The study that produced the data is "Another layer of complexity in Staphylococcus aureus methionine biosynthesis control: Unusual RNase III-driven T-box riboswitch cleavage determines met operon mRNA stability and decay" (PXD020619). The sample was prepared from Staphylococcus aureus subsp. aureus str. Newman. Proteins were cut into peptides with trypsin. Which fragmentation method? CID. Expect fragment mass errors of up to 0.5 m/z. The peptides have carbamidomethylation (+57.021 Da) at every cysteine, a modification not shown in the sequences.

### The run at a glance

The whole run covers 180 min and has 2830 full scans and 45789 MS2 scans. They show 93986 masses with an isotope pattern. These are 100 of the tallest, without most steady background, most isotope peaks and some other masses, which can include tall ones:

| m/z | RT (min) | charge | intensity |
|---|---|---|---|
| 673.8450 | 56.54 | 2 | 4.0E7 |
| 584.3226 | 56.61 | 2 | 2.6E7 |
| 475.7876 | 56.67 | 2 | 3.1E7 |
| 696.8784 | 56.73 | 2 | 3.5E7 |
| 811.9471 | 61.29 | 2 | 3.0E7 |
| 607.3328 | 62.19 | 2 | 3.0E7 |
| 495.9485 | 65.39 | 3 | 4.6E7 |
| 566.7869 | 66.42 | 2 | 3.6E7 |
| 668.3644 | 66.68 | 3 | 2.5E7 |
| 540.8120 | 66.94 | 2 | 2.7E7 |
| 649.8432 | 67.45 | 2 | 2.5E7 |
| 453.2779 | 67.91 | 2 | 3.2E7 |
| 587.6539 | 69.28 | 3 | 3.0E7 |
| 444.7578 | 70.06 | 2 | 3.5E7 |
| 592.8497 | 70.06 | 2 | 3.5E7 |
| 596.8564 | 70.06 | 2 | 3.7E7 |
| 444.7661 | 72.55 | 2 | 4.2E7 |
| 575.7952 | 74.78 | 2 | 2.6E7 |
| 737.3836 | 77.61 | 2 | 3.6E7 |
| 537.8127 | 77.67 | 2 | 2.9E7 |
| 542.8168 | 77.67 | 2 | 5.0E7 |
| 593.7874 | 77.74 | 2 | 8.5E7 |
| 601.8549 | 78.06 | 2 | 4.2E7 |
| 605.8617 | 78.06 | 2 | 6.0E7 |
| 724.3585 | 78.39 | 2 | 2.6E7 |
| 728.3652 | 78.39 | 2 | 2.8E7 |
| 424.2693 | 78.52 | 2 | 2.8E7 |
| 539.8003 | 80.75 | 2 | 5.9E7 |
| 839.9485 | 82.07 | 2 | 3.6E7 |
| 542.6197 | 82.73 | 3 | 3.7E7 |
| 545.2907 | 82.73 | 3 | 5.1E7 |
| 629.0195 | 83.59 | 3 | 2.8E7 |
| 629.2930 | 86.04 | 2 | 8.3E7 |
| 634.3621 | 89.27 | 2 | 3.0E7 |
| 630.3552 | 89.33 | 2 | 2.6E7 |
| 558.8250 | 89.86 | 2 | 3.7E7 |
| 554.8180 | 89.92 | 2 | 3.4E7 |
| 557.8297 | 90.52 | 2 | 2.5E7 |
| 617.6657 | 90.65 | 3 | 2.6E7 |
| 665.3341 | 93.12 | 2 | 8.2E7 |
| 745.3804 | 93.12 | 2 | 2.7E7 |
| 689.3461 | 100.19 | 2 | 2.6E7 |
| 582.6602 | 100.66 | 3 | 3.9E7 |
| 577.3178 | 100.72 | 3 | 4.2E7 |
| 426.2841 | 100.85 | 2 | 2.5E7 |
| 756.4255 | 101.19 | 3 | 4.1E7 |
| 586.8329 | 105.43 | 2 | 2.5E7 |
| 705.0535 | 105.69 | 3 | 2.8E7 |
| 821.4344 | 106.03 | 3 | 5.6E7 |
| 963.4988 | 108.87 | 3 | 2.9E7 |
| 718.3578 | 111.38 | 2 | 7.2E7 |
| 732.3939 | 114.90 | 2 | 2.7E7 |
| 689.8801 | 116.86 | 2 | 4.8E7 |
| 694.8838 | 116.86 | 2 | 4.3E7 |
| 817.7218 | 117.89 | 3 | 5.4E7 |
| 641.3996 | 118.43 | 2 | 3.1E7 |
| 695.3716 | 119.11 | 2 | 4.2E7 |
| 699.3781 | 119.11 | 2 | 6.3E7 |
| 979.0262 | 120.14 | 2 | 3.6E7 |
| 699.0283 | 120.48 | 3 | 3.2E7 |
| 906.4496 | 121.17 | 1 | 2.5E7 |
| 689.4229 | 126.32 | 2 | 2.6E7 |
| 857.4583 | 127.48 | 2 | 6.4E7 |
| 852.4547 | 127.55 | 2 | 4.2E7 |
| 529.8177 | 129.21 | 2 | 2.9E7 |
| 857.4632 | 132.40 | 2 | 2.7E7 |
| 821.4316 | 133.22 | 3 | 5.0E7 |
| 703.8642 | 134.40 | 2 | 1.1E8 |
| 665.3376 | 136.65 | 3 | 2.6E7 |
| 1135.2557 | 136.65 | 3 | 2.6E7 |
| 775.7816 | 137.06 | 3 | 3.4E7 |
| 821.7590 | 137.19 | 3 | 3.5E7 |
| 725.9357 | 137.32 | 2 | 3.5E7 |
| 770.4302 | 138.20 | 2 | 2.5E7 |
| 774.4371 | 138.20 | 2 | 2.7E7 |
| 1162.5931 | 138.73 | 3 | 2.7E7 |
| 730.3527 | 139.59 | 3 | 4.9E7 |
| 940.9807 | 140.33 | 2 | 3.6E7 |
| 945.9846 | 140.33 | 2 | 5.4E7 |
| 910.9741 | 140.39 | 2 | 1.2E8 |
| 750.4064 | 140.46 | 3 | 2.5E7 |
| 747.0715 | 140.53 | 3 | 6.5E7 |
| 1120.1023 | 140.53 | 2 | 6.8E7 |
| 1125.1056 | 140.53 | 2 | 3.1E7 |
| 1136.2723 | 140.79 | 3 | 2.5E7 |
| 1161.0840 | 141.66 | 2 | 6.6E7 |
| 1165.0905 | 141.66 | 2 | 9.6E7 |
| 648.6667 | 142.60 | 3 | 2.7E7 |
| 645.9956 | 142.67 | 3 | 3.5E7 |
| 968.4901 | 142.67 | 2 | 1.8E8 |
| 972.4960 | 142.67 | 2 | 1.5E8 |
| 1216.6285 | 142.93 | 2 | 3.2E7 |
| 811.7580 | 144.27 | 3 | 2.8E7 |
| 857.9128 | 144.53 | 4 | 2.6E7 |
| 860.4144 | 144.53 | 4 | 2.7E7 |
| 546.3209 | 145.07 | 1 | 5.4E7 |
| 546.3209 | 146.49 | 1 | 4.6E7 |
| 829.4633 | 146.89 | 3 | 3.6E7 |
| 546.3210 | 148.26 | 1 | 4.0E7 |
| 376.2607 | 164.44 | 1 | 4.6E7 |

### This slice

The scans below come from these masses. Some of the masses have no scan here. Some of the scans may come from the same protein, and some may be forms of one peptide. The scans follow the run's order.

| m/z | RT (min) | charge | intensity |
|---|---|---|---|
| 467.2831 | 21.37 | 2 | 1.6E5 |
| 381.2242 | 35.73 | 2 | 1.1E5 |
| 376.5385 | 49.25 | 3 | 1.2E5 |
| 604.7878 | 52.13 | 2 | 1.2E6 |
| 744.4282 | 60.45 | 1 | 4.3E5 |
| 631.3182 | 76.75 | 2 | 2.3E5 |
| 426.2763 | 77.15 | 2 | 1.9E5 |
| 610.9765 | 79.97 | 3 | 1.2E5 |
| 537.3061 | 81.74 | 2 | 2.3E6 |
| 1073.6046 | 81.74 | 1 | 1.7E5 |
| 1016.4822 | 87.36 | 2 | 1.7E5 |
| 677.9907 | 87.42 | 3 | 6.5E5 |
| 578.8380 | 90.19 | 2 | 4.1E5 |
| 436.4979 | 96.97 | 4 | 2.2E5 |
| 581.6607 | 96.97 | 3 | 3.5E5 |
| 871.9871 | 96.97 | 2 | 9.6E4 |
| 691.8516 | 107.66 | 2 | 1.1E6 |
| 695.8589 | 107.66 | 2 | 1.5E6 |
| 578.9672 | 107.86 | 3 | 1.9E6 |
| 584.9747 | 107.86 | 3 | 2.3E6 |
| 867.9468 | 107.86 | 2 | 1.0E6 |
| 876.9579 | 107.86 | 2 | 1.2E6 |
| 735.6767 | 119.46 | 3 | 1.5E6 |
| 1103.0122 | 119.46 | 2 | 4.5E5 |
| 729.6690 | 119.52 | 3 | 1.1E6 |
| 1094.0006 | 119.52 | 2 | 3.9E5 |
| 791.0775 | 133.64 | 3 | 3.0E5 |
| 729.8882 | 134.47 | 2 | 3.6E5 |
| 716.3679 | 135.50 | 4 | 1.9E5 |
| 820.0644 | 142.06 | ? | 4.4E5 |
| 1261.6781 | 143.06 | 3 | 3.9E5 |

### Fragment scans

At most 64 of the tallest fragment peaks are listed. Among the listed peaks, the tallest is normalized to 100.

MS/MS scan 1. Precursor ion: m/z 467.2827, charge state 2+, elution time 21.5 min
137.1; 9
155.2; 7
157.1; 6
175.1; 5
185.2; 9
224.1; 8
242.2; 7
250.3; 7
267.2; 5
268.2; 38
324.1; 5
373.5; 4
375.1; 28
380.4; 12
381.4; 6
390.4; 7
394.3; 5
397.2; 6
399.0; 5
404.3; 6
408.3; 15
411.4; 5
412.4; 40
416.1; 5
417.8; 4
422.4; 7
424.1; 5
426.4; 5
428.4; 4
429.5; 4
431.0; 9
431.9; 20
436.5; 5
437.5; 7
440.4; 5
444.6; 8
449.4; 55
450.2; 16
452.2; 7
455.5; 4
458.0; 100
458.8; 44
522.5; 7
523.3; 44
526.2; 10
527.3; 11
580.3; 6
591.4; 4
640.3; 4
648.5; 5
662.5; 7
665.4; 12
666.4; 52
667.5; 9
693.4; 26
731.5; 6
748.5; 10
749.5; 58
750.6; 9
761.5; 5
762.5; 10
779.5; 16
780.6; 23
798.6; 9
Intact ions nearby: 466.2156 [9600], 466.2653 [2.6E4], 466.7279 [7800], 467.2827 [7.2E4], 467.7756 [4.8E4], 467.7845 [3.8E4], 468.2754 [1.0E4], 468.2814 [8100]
Peptide candidates:
1) ALSK[Label:13C(6)15N(2)]EEIK[Label:13C(6)15N(2)] (0.99)
Assignments:
- prec-H2O 2+, 458.0
- y6, 749.5
- b6, 666.4
- y2, 268.2
- y7 2+, 431.9
- b7, 779.5
- b4, 408.3
- a4 or y3-NH3, 380.4
- b7-NH3, 762.5
- y4, 526.2
- y6 isotope, 750.6
- y1-H2O, 137.1
- b2, 185.2
- b6 isotope, 667.5
- y5, 662.5
- y1, 155.2
- y2-H2O, 250.3
- a2, 157.1
- y3, 397.2
- y6-H2O, 731.5
- b7-H2O, 761.5

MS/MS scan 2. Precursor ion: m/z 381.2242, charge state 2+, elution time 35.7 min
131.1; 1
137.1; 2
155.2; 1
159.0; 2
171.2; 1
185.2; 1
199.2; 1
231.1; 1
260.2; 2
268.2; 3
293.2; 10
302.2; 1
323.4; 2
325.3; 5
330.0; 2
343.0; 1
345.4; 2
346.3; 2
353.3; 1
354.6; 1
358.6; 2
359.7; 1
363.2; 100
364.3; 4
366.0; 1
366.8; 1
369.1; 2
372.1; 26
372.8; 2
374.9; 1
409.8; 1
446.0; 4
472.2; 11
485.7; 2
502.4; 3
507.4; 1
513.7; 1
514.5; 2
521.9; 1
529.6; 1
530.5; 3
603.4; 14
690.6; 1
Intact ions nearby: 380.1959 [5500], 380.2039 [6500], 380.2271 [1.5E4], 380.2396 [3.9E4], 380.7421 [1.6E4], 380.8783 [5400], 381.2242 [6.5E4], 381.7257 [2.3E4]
Peptide candidates:
1) ASTLEIK (0.95)
Assignments:
- prec-H2O 2+, 372.1
- y5, 603.4
- y5-H2O 2+, 293.2
- b2, 159.0

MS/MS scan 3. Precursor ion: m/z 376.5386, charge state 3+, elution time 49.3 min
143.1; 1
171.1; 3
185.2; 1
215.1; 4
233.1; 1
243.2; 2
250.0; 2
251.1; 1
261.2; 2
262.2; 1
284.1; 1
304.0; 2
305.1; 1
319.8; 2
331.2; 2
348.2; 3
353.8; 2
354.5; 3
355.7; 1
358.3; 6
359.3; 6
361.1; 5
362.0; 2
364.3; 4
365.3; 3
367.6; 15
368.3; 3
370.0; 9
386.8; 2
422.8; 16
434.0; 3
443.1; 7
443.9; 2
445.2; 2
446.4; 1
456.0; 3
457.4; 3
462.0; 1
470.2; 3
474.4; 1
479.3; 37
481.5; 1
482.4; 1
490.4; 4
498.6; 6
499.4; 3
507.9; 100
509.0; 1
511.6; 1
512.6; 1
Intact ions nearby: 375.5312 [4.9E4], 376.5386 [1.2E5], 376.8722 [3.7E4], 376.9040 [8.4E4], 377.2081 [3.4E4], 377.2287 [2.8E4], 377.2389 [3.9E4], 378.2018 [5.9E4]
Peptide candidates:
1) IGLSQMHVSR (0.99)
Assignments:
- y9 2+, 507.9
- y8 2+, 479.3
- y7 2+, 422.8
- b2, 171.1

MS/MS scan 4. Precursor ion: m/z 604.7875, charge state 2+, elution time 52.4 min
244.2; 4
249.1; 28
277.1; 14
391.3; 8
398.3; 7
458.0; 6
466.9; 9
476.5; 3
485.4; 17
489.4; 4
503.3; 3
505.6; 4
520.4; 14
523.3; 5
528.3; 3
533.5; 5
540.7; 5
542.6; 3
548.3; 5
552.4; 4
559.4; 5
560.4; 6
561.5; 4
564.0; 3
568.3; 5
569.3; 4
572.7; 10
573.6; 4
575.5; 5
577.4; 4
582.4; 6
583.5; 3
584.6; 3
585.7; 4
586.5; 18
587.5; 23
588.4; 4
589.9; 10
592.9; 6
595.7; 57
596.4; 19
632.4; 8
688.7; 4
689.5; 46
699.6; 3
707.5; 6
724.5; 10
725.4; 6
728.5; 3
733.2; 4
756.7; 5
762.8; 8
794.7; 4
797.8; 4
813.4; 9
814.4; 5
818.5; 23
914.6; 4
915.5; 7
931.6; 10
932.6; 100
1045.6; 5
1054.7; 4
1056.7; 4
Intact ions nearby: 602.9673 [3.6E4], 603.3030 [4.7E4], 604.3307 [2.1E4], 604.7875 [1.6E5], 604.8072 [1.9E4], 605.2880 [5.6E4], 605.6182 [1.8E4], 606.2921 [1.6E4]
Peptide candidates:
1) YLNEGFSGGEK[Label:13C(6)15N(2)] (0.99)
Assignments:
- y9, 932.6
- prec-H2O 2+, 595.7
- y7, 689.5
- a2, 249.1
- y8, 818.5
- y5, 485.4
- b4, 520.4
- b2, 277.1
- b6, 724.5
- y9 2+, 466.9
- b3, 391.3
- y6, 632.4
- y9-NH3, 915.5
- y4, 398.3
- b6-NH3, 707.5
- b6 isotope, 725.4
- b5-NH3, 560.4
- b5-H2O, 559.4
- y10, 1045.6
- y9-H2O, 914.6
- b5, 577.4
- b10, 1054.7
- b4-NH3, 503.3

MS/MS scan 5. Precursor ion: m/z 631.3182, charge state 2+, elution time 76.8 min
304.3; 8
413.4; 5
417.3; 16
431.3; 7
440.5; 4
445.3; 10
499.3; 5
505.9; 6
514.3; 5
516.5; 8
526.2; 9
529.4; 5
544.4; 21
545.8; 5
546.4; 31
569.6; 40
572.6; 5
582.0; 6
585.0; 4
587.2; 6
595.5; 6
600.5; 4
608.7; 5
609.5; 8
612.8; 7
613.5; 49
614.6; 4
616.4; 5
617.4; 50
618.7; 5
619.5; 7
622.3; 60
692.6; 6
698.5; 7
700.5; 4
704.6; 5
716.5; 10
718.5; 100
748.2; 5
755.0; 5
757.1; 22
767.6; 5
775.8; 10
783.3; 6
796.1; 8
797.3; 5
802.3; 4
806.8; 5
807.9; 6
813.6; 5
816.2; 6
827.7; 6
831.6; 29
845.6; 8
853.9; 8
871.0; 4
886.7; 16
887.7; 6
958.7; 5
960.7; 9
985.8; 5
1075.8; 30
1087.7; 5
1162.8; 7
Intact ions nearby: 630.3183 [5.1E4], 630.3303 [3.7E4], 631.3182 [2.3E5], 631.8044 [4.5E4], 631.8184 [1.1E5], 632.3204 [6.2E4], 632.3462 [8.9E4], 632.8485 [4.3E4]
Peptide candidates:
1) VSDELTAELER (0.99)
Assignments:
- y6, 718.5
- prec-H2O 2+, 622.3
- y5, 617.4
- y4, 546.4
- y9, 1075.8
- y7, 831.6
- b5, 544.4
- y3, 417.3
- b7, 716.5
- y8, 960.7
- y2, 304.3
- a5, 516.5
- b8, 845.6
- y10, 1162.8
- b7-H2O, 698.5
- b4, 431.3
- y10 2+, 582.0
- b9, 958.7
- y7-H2O, 813.6
- b10, 1087.7
- b4-H2O, 413.4
- y5-NH3, 600.5
- y6-H2O, 700.5

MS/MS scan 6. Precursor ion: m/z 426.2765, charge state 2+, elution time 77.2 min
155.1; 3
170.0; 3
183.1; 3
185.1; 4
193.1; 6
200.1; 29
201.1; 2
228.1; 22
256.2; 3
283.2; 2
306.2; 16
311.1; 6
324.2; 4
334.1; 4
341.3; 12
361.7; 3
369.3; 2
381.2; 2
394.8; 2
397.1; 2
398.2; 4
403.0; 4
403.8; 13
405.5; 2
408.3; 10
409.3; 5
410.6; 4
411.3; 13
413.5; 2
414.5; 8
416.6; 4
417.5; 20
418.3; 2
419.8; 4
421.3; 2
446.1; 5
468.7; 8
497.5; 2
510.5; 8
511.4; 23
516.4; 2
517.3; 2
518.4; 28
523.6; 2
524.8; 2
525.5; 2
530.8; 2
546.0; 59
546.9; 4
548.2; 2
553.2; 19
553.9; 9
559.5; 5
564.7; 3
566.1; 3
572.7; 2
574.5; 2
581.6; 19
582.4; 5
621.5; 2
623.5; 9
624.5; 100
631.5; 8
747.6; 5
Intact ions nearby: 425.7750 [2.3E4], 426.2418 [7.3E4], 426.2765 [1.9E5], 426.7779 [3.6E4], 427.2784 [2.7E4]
Peptide candidates:
1) NILGLSVK[Label:13C(6)15N(2)] (0.99)
Assignments:
- y6, 624.5
- a2, 200.1
- y5 or b5, 511.4
- b2 or y4 2+, 228.1
- prec-H2O 2+, 417.5
- y3 or b3, 341.3
- b4, 398.2
- y1, 155.1
- b4-NH3, 381.2

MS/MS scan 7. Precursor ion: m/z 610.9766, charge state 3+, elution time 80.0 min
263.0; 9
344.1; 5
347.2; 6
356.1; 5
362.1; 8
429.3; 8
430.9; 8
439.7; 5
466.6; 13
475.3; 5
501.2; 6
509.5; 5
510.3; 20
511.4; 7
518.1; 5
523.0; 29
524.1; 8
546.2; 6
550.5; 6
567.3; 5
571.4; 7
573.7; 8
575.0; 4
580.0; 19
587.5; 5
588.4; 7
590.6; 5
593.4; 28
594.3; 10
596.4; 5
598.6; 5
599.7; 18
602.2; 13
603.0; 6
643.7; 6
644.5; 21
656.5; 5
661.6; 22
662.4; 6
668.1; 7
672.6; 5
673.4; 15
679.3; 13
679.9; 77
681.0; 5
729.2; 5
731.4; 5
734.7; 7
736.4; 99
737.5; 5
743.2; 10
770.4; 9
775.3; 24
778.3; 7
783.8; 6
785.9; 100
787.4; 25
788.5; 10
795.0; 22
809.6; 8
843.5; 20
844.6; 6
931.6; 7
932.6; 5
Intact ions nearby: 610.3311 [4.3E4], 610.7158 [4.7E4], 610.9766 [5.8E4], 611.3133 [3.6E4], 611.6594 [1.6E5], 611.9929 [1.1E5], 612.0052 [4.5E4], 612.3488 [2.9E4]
Peptide candidates:
1) YNRPSIEALNYYATR (0.99)
Assignments:
- b9 2+, 523.0
- y6, 787.4
- b11 2+, 661.6
- y4, 510.3
- b10 2+, 580.0
- y5, 673.4
- b8 2+, 466.6
- y6 isotope, 788.5
- b12 2+, 743.2
- y6-NH3, 770.4
- b7 2+, 430.9
- y4 isotope, 511.4
- b8, 931.6
- y3, 347.2
- b6, 731.4
- b8 isotope, 932.6

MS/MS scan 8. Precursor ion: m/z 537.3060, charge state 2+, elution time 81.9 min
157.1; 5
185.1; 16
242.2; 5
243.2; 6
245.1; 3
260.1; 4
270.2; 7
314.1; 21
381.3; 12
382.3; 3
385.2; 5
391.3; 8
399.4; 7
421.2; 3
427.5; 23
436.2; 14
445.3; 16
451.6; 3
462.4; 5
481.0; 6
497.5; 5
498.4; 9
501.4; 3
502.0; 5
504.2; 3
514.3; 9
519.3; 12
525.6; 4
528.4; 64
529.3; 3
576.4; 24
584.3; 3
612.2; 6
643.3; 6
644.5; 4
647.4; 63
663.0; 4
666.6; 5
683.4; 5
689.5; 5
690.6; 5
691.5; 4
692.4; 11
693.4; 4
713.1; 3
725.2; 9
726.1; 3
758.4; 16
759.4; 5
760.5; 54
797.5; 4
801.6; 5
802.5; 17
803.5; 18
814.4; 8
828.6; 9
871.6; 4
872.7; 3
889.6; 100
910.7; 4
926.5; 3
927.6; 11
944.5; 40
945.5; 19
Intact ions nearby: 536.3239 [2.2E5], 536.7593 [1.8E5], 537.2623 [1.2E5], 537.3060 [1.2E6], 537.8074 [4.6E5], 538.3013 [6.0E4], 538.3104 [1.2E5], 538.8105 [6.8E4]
Peptide candidates:
1) AIEIANAMLK (0.99)
Assignments:
- y8, 889.6
- prec-H2O 2+, 528.4
- y6, 647.4
- y7, 760.5
- y5, 576.4
- b4, 427.5
- b3, 314.1
- y4-NH3 or y8 2+, 445.3
- b2, 185.1
- b9, 927.6
- b5, 498.4
- y3, 391.3
- b8, 814.4
- a4, 399.4
- y2-NH3, 243.2
- b7, 683.4
- y4, 462.4
- y2-H2O, 242.2
- a2, 157.1
- y2, 260.1
- b8-NH3, 797.5
- y8-H2O, 871.6
- y8-H2O isotope, 872.7

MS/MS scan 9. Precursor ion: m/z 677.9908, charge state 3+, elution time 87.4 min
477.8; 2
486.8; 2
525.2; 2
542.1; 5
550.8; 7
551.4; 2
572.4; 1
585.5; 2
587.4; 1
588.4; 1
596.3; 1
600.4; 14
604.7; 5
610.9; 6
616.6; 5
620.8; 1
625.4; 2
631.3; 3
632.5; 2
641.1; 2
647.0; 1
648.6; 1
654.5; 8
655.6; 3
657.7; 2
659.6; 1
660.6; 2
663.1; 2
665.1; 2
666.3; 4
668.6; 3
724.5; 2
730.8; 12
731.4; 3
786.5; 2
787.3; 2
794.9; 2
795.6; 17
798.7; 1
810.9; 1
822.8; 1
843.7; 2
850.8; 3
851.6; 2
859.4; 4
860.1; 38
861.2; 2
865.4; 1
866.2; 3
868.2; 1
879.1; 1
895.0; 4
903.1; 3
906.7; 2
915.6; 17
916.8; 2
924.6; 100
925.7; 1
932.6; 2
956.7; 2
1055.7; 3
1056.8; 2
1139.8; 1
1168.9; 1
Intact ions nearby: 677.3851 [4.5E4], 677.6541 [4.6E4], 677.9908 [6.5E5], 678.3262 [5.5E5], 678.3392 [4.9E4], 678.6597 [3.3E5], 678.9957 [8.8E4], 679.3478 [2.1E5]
Peptide candidates:
1) ALEEENFVQFHTATMEK[Label:13C(6)15N(2)] (0.99)
Assignments:
- y15 2+, 924.6
- y14 2+, 860.1
- y15-H2O 2+, 915.6
- y13 2+, 795.6
- y10 2+, 600.4
- y12 2+, 730.8
- y9 2+, 550.8
- y8 2+, 486.8

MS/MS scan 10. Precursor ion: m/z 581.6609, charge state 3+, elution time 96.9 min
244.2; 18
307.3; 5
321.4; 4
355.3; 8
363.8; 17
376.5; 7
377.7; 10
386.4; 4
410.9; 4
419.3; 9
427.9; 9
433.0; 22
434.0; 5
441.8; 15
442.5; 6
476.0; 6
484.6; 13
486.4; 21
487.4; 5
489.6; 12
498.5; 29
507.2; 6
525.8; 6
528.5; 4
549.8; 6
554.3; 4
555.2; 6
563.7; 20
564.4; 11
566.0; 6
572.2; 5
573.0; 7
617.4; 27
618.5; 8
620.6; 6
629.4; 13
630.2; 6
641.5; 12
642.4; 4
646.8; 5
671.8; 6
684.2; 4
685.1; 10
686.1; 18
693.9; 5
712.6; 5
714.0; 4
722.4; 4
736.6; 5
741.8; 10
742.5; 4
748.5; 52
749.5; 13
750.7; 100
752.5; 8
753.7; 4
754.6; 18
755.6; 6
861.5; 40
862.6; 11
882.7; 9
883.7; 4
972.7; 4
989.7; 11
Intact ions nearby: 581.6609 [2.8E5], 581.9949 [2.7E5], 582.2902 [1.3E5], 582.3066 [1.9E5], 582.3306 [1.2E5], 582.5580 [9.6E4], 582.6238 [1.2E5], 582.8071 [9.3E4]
Peptide candidates:
1) KRNEILQLMMLEPK (0.99)
Assignments:
- b12 2+, 750.7
- y6, 748.5
- y7, 861.5
- b8 2+, 498.5
- y5, 617.4
- b7-H2O 2+, 433.0
- y4, 486.4
- b6, 754.6
- b11 2+, 686.1
- y2, 244.2
- b7 2+, 441.8
- b10 2+, 629.4
- y6 isotope, 749.5
- b5, 641.5
- b8-H2O 2+, 489.6
- y7 isotope, 862.6
- y8, 989.7
- b6 2+, 377.7
- b7, 882.7
- y3-H2O, 355.3
- y5 isotope, 618.5
- b6 isotope, 755.6
- y4 isotope, 487.4
- b6-H2O, 736.6
- b5 isotope, 642.4
- b4, 528.5
- b7 isotope, 883.7
- b5 2+, 321.4

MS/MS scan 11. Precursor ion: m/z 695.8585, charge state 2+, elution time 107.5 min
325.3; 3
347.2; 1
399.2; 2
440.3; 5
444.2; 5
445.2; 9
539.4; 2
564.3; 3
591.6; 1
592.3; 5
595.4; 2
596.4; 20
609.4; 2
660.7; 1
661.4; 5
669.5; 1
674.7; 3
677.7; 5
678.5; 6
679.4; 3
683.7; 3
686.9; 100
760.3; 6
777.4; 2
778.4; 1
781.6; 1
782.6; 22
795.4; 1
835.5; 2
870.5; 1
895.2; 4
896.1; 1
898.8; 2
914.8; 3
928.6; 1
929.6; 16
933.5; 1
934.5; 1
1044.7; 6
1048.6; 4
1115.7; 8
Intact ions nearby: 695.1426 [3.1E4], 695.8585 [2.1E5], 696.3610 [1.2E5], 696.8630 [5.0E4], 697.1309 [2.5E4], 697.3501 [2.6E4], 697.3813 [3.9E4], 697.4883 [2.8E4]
Peptide candidates:
1) QFADFSVGVDGLK[Label:13C(6)15N(2)] (0.99)
Assignments:
- prec-H2O 2+, 686.9
- y8, 782.6
- y6, 596.4
- y9, 929.6
- b4-NH3, 445.2
- y11, 1115.7
- y10, 1044.7
- b4-H2O, 444.2
- b5-NH3, 592.3
- y4, 440.3
- b10-H2O, 1048.6
- y3, 325.3
- y5, 539.4
- b8-NH3, 835.5
- b5, 609.4
- b9-H2O, 933.5

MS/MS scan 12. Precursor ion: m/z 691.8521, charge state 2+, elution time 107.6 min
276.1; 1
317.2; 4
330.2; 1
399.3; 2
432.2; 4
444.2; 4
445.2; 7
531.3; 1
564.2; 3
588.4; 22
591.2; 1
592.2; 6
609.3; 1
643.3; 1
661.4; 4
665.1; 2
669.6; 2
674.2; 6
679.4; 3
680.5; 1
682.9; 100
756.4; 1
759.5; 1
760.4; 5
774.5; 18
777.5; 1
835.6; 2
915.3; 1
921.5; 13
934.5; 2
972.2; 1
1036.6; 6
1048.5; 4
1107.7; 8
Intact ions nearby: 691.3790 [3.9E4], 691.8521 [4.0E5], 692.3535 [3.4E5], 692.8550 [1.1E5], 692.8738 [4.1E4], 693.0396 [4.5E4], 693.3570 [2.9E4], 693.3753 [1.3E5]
Compared with scan 11, the neutral mass is about 8.01 Da lighter. Shared peaks include that scan's b5. Moved by the same mass: that scan's y3 to 317.2, y4 to 432.2, y6 to 588.4, y8 to 774.5, y9 to 921.5.
Peptide candidates:
1) QFADFSVGVDGLK (0.99)
Assignments:
- prec-H2O 2+, 682.9
- y6, 588.4
- y8, 774.5
- y9, 921.5
- y11, 1107.7
- b4-NH3, 445.2
- b5-NH3, 592.2
- y10, 1036.6
- y4, 432.2
- b4-H2O, 444.2
- y3, 317.2
- b10-H2O, 1048.5
- b6-NH3, 679.4
- b6-NH3 isotope, 680.5
- b3-NH3, 330.2
- b5, 609.3

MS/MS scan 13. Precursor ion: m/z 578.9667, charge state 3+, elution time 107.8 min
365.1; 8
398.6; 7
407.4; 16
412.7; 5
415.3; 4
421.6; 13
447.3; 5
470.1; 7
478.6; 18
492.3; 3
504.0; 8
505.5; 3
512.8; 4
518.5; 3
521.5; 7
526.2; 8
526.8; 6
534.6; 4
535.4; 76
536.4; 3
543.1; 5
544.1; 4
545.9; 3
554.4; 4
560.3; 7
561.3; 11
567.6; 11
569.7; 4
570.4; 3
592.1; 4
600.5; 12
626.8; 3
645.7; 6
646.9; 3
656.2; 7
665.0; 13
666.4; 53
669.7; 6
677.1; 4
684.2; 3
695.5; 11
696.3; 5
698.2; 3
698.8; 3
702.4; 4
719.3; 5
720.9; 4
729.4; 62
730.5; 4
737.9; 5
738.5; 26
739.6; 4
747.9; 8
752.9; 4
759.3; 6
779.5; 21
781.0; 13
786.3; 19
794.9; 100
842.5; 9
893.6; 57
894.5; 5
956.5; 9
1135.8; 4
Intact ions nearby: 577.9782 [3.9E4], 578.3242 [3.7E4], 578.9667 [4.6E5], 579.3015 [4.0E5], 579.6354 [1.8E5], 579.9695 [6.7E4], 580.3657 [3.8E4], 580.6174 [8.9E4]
Peptide candidates:
1) REEGQEINLMQFIK (0.99)
Assignments:
- b13 2+, 794.9
- y4, 535.4
- b6, 729.4
- y7, 893.6
- y5, 666.4
- b12 2+, 738.5
- y6, 779.5
- b13-H2O 2+ or b13-NH3 2+, 786.3
- b8 2+, 478.6
- y3, 407.4
- b7 2+, 421.6
- y13-H2O 2+, 781.0
- b11 2+, 665.0
- b7, 842.5
- b8, 956.5
- y8 2+, 504.0
- y7 isotope, 894.5
- y7 2+, 447.3
- b3, 415.3
- y9, 1135.8
- b6 isotope, 730.5
- y4 isotope, 536.4

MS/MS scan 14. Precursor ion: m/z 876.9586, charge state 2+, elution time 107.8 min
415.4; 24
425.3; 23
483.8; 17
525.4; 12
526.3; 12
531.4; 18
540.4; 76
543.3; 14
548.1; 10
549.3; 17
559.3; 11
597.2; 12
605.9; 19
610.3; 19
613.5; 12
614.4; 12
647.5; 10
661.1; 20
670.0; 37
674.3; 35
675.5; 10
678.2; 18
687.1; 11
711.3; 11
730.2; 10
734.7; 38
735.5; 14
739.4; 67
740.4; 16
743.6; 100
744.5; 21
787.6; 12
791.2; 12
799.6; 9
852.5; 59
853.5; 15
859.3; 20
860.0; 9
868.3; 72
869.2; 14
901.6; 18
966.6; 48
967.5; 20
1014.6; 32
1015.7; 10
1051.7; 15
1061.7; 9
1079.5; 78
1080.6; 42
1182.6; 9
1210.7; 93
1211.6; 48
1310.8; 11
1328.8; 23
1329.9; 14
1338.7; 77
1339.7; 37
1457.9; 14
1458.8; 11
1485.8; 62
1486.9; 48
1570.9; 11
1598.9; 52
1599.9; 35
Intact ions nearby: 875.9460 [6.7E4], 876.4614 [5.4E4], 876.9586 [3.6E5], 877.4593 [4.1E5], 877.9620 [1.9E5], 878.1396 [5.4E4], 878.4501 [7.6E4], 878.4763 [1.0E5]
Peptide candidates:
1) R[Label:13C(6)15N(4)]EEGQEINLMQFIK[Label:13C(6)15N(2)] (0.99)
Assignments:
- b12 2+, 743.6
- b10, 1210.7
- b9, 1079.5
- b11, 1338.7
- b9 2+, 540.4
- prec-H2O 2+, 868.3
- b6, 739.4
- b12, 1485.8
- b7, 852.5
- b13, 1598.9
- b8, 966.6
- b10 isotope, 1211.6
- b12 isotope, 1486.9
- b9 isotope, 1080.6
- b11 isotope, 1339.7
- b11 2+, 670.0
- b13 isotope, 1599.9
- y5, 674.3
- y8, 1014.6
- y3, 415.4
- b3, 425.3
- y11, 1328.8
- b8 isotope, 967.5
- b10 2+, 605.9
- b5, 610.3
- y7, 901.6
- b8 2+, 483.8
- b6 isotope, 740.4
- b7 isotope, 853.5
- y12, 1457.9
- y4, 543.3
- y11 isotope, 1329.9
- y4-NH3, 526.3
- y6, 787.6
- y4-H2O, 525.4
- a6, 711.3
- y12 isotope, 1458.8
- y8 isotope, 1015.7
- y5 isotope, 675.5
- a10, 1182.6
- b9-H2O, 1061.7

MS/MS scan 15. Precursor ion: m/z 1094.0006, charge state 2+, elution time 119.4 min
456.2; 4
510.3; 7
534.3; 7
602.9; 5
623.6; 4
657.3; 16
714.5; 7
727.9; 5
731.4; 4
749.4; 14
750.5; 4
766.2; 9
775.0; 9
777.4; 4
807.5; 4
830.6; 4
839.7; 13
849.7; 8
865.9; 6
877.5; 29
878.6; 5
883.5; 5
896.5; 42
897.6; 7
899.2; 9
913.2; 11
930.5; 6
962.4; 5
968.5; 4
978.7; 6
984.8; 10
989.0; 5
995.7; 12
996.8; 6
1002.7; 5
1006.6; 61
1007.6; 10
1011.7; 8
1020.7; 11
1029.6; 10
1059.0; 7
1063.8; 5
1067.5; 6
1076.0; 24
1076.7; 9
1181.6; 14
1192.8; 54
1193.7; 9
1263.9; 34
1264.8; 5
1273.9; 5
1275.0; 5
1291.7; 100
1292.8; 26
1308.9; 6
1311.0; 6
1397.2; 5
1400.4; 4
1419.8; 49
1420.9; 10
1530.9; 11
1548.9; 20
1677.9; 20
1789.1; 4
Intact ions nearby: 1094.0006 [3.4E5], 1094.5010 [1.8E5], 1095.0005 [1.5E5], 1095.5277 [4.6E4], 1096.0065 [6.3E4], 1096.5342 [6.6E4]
Peptide candidates:
1) RLEEEGYEWVKEEFGSAE (0.99)
Assignments:
- b10, 1291.7
- b8, 1006.6
- b9, 1192.8
- b11, 1419.8
- y8, 896.5
- b7, 877.5
- b10 isotope, 1292.8
- b12, 1548.9
- b13, 1677.9
- b5, 657.3
- y10, 1181.6
- b13 2+, 839.7
- y9, 995.7
- y13 or b12-H2O, 1530.9
- b17 2+, 1020.7
- b14 2+, 913.2
- b11 isotope, 1420.9
- b8 isotope, 1007.6
- b9 isotope, 1193.7
- y13 2+ or b12-H2O 2+, 766.2
- b12 2+, 775.0
- y8 isotope, 897.6
- b6, 714.5
- y9 isotope, 996.8
- b7 isotope, 878.6

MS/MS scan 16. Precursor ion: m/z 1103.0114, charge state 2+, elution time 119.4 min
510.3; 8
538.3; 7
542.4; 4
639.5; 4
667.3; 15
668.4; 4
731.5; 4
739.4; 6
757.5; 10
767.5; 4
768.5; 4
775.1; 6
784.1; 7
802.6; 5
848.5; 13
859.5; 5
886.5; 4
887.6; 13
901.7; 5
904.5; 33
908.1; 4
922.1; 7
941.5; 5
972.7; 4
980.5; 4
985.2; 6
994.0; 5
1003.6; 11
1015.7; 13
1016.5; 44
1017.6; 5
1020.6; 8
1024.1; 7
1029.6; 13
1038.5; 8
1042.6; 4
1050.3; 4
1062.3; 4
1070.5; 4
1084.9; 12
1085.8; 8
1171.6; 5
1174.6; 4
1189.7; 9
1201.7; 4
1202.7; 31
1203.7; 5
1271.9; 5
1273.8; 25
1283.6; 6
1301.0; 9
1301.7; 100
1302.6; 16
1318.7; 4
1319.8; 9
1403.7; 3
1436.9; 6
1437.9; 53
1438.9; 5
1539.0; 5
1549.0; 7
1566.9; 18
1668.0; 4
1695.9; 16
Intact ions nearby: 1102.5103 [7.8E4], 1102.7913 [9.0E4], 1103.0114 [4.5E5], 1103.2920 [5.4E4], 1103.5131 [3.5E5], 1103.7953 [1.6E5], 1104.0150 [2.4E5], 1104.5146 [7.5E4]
Against scan 15, the neutral mass is about 18.02 Da heavier. Moved by the same mass, divided by the ion's charge: scan 15's b11 to 1437.9, b12 to 1566.9, b13 to 1695.9, b13 2+ to 848.5, b17 2+ to 1029.6.
Peptide candidates:
1) R[Label:13C(6)15N(4)]LEEEGYEWVK[Label:13C(6)15N(2)]EEFGSAE (0.99)
Assignments:
- b10, 1301.7
- b11, 1437.9
- b8, 1016.5
- y8, 904.5
- b9, 1202.7
- a10, 1273.8
- b12, 1566.9
- b10 isotope, 1302.6
- b13, 1695.9
- b5, 667.3
- b13 2+, 848.5
- b7, 887.6
- b17 2+, 1029.6
- y9, 1003.6
- y10, 1189.7
- y5, 510.3
- b4, 538.3
- b8 isotope, 1017.6
- a7, 859.5
- b9 isotope, 1203.7
- y10-H2O, 1171.6
- b11 isotope, 1438.9
- y7, 768.5
- y11, 1318.7
- y8-H2O, 886.5
- b5 isotope, 668.4

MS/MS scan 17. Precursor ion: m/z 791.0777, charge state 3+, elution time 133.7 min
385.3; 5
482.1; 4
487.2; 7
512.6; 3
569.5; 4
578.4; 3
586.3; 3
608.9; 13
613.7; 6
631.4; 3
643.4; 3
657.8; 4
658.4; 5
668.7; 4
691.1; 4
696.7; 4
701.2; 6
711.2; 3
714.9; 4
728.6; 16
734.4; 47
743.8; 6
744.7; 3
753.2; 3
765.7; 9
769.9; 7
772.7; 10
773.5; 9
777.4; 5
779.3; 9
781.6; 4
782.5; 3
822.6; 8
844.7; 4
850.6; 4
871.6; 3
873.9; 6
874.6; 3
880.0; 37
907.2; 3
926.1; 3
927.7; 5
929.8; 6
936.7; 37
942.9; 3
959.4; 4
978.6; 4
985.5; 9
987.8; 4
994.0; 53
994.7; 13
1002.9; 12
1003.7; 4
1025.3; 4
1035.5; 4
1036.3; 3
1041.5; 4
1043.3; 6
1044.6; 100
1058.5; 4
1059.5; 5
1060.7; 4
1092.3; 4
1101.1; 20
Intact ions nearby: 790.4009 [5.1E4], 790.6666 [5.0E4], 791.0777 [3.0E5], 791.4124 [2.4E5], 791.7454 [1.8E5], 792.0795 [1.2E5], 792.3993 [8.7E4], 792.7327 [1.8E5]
Peptide candidates:
1) GIITDLDNTLVGWDVKEPTER (0.99)
Assignments:
- y18 2+, 1044.6
- y17 2+, 994.0
- y19 3+, 734.4
- y15 2+, 880.0
- y16 2+, 936.7
- y19 2+, 1101.1
- b7 or y19-H2O 3+, 728.6
- y10 2+, 608.9
- y13 2+, 765.7
- y17-NH3 2+ or y17-H2O 2+, 985.5
- y14 2+, 822.6
- b4, 385.3
- y11 2+, 658.4
- y12 2+, 714.9
- y5, 631.4

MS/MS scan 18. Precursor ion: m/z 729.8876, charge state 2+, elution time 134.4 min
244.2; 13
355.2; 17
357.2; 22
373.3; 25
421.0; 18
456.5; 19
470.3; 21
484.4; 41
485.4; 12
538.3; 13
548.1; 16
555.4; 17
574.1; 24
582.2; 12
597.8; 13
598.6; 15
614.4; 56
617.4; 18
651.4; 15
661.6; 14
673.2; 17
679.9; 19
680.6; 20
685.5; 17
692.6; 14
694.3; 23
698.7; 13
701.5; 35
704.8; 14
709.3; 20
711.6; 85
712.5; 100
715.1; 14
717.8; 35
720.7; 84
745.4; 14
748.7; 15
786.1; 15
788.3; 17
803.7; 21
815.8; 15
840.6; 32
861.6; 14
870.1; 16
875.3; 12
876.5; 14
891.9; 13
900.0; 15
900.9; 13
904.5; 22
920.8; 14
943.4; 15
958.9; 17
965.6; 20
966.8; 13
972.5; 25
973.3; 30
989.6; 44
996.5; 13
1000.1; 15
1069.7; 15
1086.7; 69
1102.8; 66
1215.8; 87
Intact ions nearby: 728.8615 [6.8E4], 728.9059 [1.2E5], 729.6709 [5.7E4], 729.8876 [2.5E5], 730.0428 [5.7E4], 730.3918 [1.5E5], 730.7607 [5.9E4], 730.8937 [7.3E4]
Relative to scan 10, the neutral mass is about 284.20 Da lighter. Shared peaks include that scan's y5, y7 and y8. Shifted by that mass: that scan's b4 to 244.2 (b2 here), b5 to 357.2 (b3 here), b6 to 470.3 (b4 here).
Peptide candidates:
1) NEILQLMMLEPK (0.99)
Assignments:
- y10, 1215.8
- b6, 711.6
- prec-H2O 2+, 720.7
- b9, 1086.7
- y9, 1102.8
- y8, 989.6
- y3, 373.3
- b3, 357.2
- b4, 470.3
- y5, 617.4
- y11 2+, 673.2
- b9-NH3, 1069.7
- y7, 861.6
- b2, 244.2

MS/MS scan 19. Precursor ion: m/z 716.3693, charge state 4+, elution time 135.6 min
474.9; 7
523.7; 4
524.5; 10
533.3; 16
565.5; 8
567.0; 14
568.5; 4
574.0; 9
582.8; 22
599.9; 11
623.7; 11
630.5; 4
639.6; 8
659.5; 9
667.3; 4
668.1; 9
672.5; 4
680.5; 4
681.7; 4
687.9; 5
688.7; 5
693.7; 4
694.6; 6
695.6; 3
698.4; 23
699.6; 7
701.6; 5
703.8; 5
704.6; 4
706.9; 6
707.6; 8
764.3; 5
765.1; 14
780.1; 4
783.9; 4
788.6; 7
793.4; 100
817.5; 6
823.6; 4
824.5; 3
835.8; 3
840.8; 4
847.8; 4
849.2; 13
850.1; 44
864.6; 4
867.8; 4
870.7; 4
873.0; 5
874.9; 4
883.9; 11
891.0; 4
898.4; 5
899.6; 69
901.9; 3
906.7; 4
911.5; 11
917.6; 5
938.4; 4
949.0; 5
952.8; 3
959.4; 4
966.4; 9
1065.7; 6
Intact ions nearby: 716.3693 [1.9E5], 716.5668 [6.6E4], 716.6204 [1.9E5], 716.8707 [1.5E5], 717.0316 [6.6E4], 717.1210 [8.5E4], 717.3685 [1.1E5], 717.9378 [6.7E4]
Peptide candidates:
1) MNIR[Label:13C(6)15N(4)]PDQTVVIGDQMLTDVFGGNR[Label:13C(6)15N(4)]R[Label:13C(6)15N(4)] (0.90)
Assignments:
- y14 2+, 793.4
- y16 2+, 899.6
- y15 2+, 850.1
- y12-H2O 2+, 698.4
- b10 2+, 582.8
- b9 2+, 533.3
- y15 3+, 567.0
- y13 2+, 765.1
- b16 2+ or y24 3+, 911.5
- b12 2+, 668.1
- b8, 966.4
- y12 2+, 707.6
- b9, 1065.7

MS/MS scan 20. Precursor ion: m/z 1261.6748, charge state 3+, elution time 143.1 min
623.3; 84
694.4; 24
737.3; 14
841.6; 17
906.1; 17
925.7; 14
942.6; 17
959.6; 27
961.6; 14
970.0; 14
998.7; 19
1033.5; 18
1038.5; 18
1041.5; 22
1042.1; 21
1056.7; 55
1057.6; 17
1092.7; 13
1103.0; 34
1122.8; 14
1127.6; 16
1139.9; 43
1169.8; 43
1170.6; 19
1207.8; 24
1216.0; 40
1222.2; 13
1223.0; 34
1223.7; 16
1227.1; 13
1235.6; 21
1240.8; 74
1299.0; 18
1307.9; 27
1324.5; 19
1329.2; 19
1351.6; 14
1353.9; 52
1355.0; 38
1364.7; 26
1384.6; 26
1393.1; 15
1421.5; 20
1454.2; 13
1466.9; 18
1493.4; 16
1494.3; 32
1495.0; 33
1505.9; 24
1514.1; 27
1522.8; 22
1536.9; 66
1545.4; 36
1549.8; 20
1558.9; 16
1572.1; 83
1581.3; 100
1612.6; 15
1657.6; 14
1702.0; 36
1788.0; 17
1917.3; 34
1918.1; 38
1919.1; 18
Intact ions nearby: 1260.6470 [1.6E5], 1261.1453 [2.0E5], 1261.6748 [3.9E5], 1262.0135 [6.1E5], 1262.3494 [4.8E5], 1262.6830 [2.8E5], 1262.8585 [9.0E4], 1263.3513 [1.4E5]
Peptide candidates:
1) ALNDETLQIELEK[Label:13C(6)15N(2)]PVPYINQLLALNTFAPQNEK[Label:13C(6)15N(2)] (0.99)
Assignments:
- b28 2+, 1581.3
- y5, 623.3
- b28-H2O 2+, 1572.1
- y11 or b11, 1240.8
- y9, 1056.7
- y12, 1353.9
- y10, 1169.8
- y20 2+, 1139.9
- b21 2+, 1216.0
- y12 isotope, 1355.0
- b15, 1702.0
- b27 2+, 1545.4
- y26 2+, 1514.1
- b23 2+, 1307.9
- y24-H2O 2+, 1384.6
- b24 2+, 1364.7
- y6, 694.4
- b13, 1505.9
- y21 2+, 1207.8
- b25 2+, 1421.5
- y10 isotope, 1170.6
- y23 2+, 1329.2
- b9, 998.7
- b23-H2O 2+, 1299.0
- b18 2+ or y9-H2O, 1038.5
- y13, 1466.9
- y7, 841.6
- y9 isotope, 1057.6
- y8, 942.6
- b10, 1127.6
- y8-NH3, 925.7

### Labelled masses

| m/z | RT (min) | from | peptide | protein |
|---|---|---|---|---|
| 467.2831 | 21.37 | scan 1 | ALSK[Label:13C(6)15N(2)]EEIK[Label:13C(6)15N(2)] | DUF2188 domain-containing protein (A0A0H3KIU5) |
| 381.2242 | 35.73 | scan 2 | ASTLEIK | sufC |
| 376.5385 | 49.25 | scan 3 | IGLSQMHVSR | sigB |
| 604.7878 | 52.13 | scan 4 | YLNEGFSGGEK[Label:13C(6)15N(2)] | sufC |
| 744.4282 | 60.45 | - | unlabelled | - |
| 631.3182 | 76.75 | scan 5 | VSDELTAELER | sigB |
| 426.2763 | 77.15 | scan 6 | NILGLSVK[Label:13C(6)15N(2)] | Bleomycin resistance protein (A0A0H3KF41) |
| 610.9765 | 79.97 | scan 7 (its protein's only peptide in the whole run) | YNRPSIEALNYYATR | N-acetyltransferase family protein (A0A0H3KAT2) (rests on one peptide) |
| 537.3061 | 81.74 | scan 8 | AIEIANAMLK | DUF2188 domain-containing protein (A0A0H3KIU5) |
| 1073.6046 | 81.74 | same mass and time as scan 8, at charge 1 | AIEIANAMLK | DUF2188 domain-containing protein (A0A0H3KIU5) |
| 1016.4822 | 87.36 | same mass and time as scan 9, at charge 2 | ALEEENFVQFHTATMEK[Label:13C(6)15N(2)] | DUF2188 domain-containing protein (A0A0H3KIU5) |
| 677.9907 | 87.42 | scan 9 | ALEEENFVQFHTATMEK[Label:13C(6)15N(2)] | DUF2188 domain-containing protein (A0A0H3KIU5) |
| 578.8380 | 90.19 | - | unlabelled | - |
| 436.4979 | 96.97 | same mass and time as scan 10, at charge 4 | KRNEILQLMMLEPK | sufC |
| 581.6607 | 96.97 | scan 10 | KRNEILQLMMLEPK | sufC |
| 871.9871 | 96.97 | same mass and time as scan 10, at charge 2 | KRNEILQLMMLEPK | sufC |
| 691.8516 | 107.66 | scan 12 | QFADFSVGVDGLK | panB |
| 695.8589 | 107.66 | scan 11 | QFADFSVGVDGLK[Label:13C(6)15N(2)] | panB |
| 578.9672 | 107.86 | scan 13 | REEGQEINLMQFIK | sufC |
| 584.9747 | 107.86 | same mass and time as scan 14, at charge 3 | R[Label:13C(6)15N(4)]EEGQEINLMQFIK[Label:13C(6)15N(2)] | sufC |
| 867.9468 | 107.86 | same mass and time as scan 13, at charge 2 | REEGQEINLMQFIK | sufC |
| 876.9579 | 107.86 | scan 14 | R[Label:13C(6)15N(4)]EEGQEINLMQFIK[Label:13C(6)15N(2)] | sufC |
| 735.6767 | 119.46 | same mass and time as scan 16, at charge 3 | R[Label:13C(6)15N(4)]LEEEGYEWVK[Label:13C(6)15N(2)]EEFGSAE | sufC |
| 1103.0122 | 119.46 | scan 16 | R[Label:13C(6)15N(4)]LEEEGYEWVK[Label:13C(6)15N(2)]EEFGSAE | sufC |
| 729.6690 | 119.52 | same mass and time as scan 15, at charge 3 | RLEEEGYEWVKEEFGSAE | sufC |
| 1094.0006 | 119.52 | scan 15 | RLEEEGYEWVKEEFGSAE | sufC |
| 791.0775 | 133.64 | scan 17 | GIITDLDNTLVGWDVKEPTER | Hydrolase, HAD-superfamily, subfamily IIIA (A0A0H3KD20) |
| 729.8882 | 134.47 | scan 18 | NEILQLMMLEPK | sufC |
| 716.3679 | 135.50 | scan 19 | MNIR[Label:13C(6)15N(4)]PDQTVVIGDQMLTDVFGGNR[Label:13C(6)15N(4)]R[Label:13C(6)15N(4)] | Hydrolase, HAD-superfamily, subfamily IIIA (A0A0H3KD20) |
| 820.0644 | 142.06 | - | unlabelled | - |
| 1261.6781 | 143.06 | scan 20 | ALNDETLQIELEK[Label:13C(6)15N(2)]PVPYINQLLALNTFAPQNEK[Label:13C(6)15N(2)] | Uncharacterized protein (A0A0H3K7T7) |

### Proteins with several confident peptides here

- Scans 1, 8 and 9: 3 peptides of DUF2188 domain-containing protein (NWMN_2406, A0A0H3KIU5). These scans cover residues 47-56 and 78-102 of its 162 residues.
- Scans 2, 4, 10, 13, 14, 15, 16 and 18: 6 peptides of FeS assembly ATPase SufC (sufC, A0A0H3K7Q2). These scans cover residues 2-8, 110-123, 142-166 and 236-253 of its 253 residues.
- Scans 3 and 5: 2 peptides of RNA polymerase sigma factor (sigB, A0A0H3K9K0). These scans cover residues 122-132 and 232-241 of its 256 residues.
- Scans 17 and 19: 2 peptides of Hydrolase, HAD-superfamily, subfamily IIIA (NWMN_1500, A0A0H3KD20). These scans cover residues 32-52 and 108-132 of its 175 residues.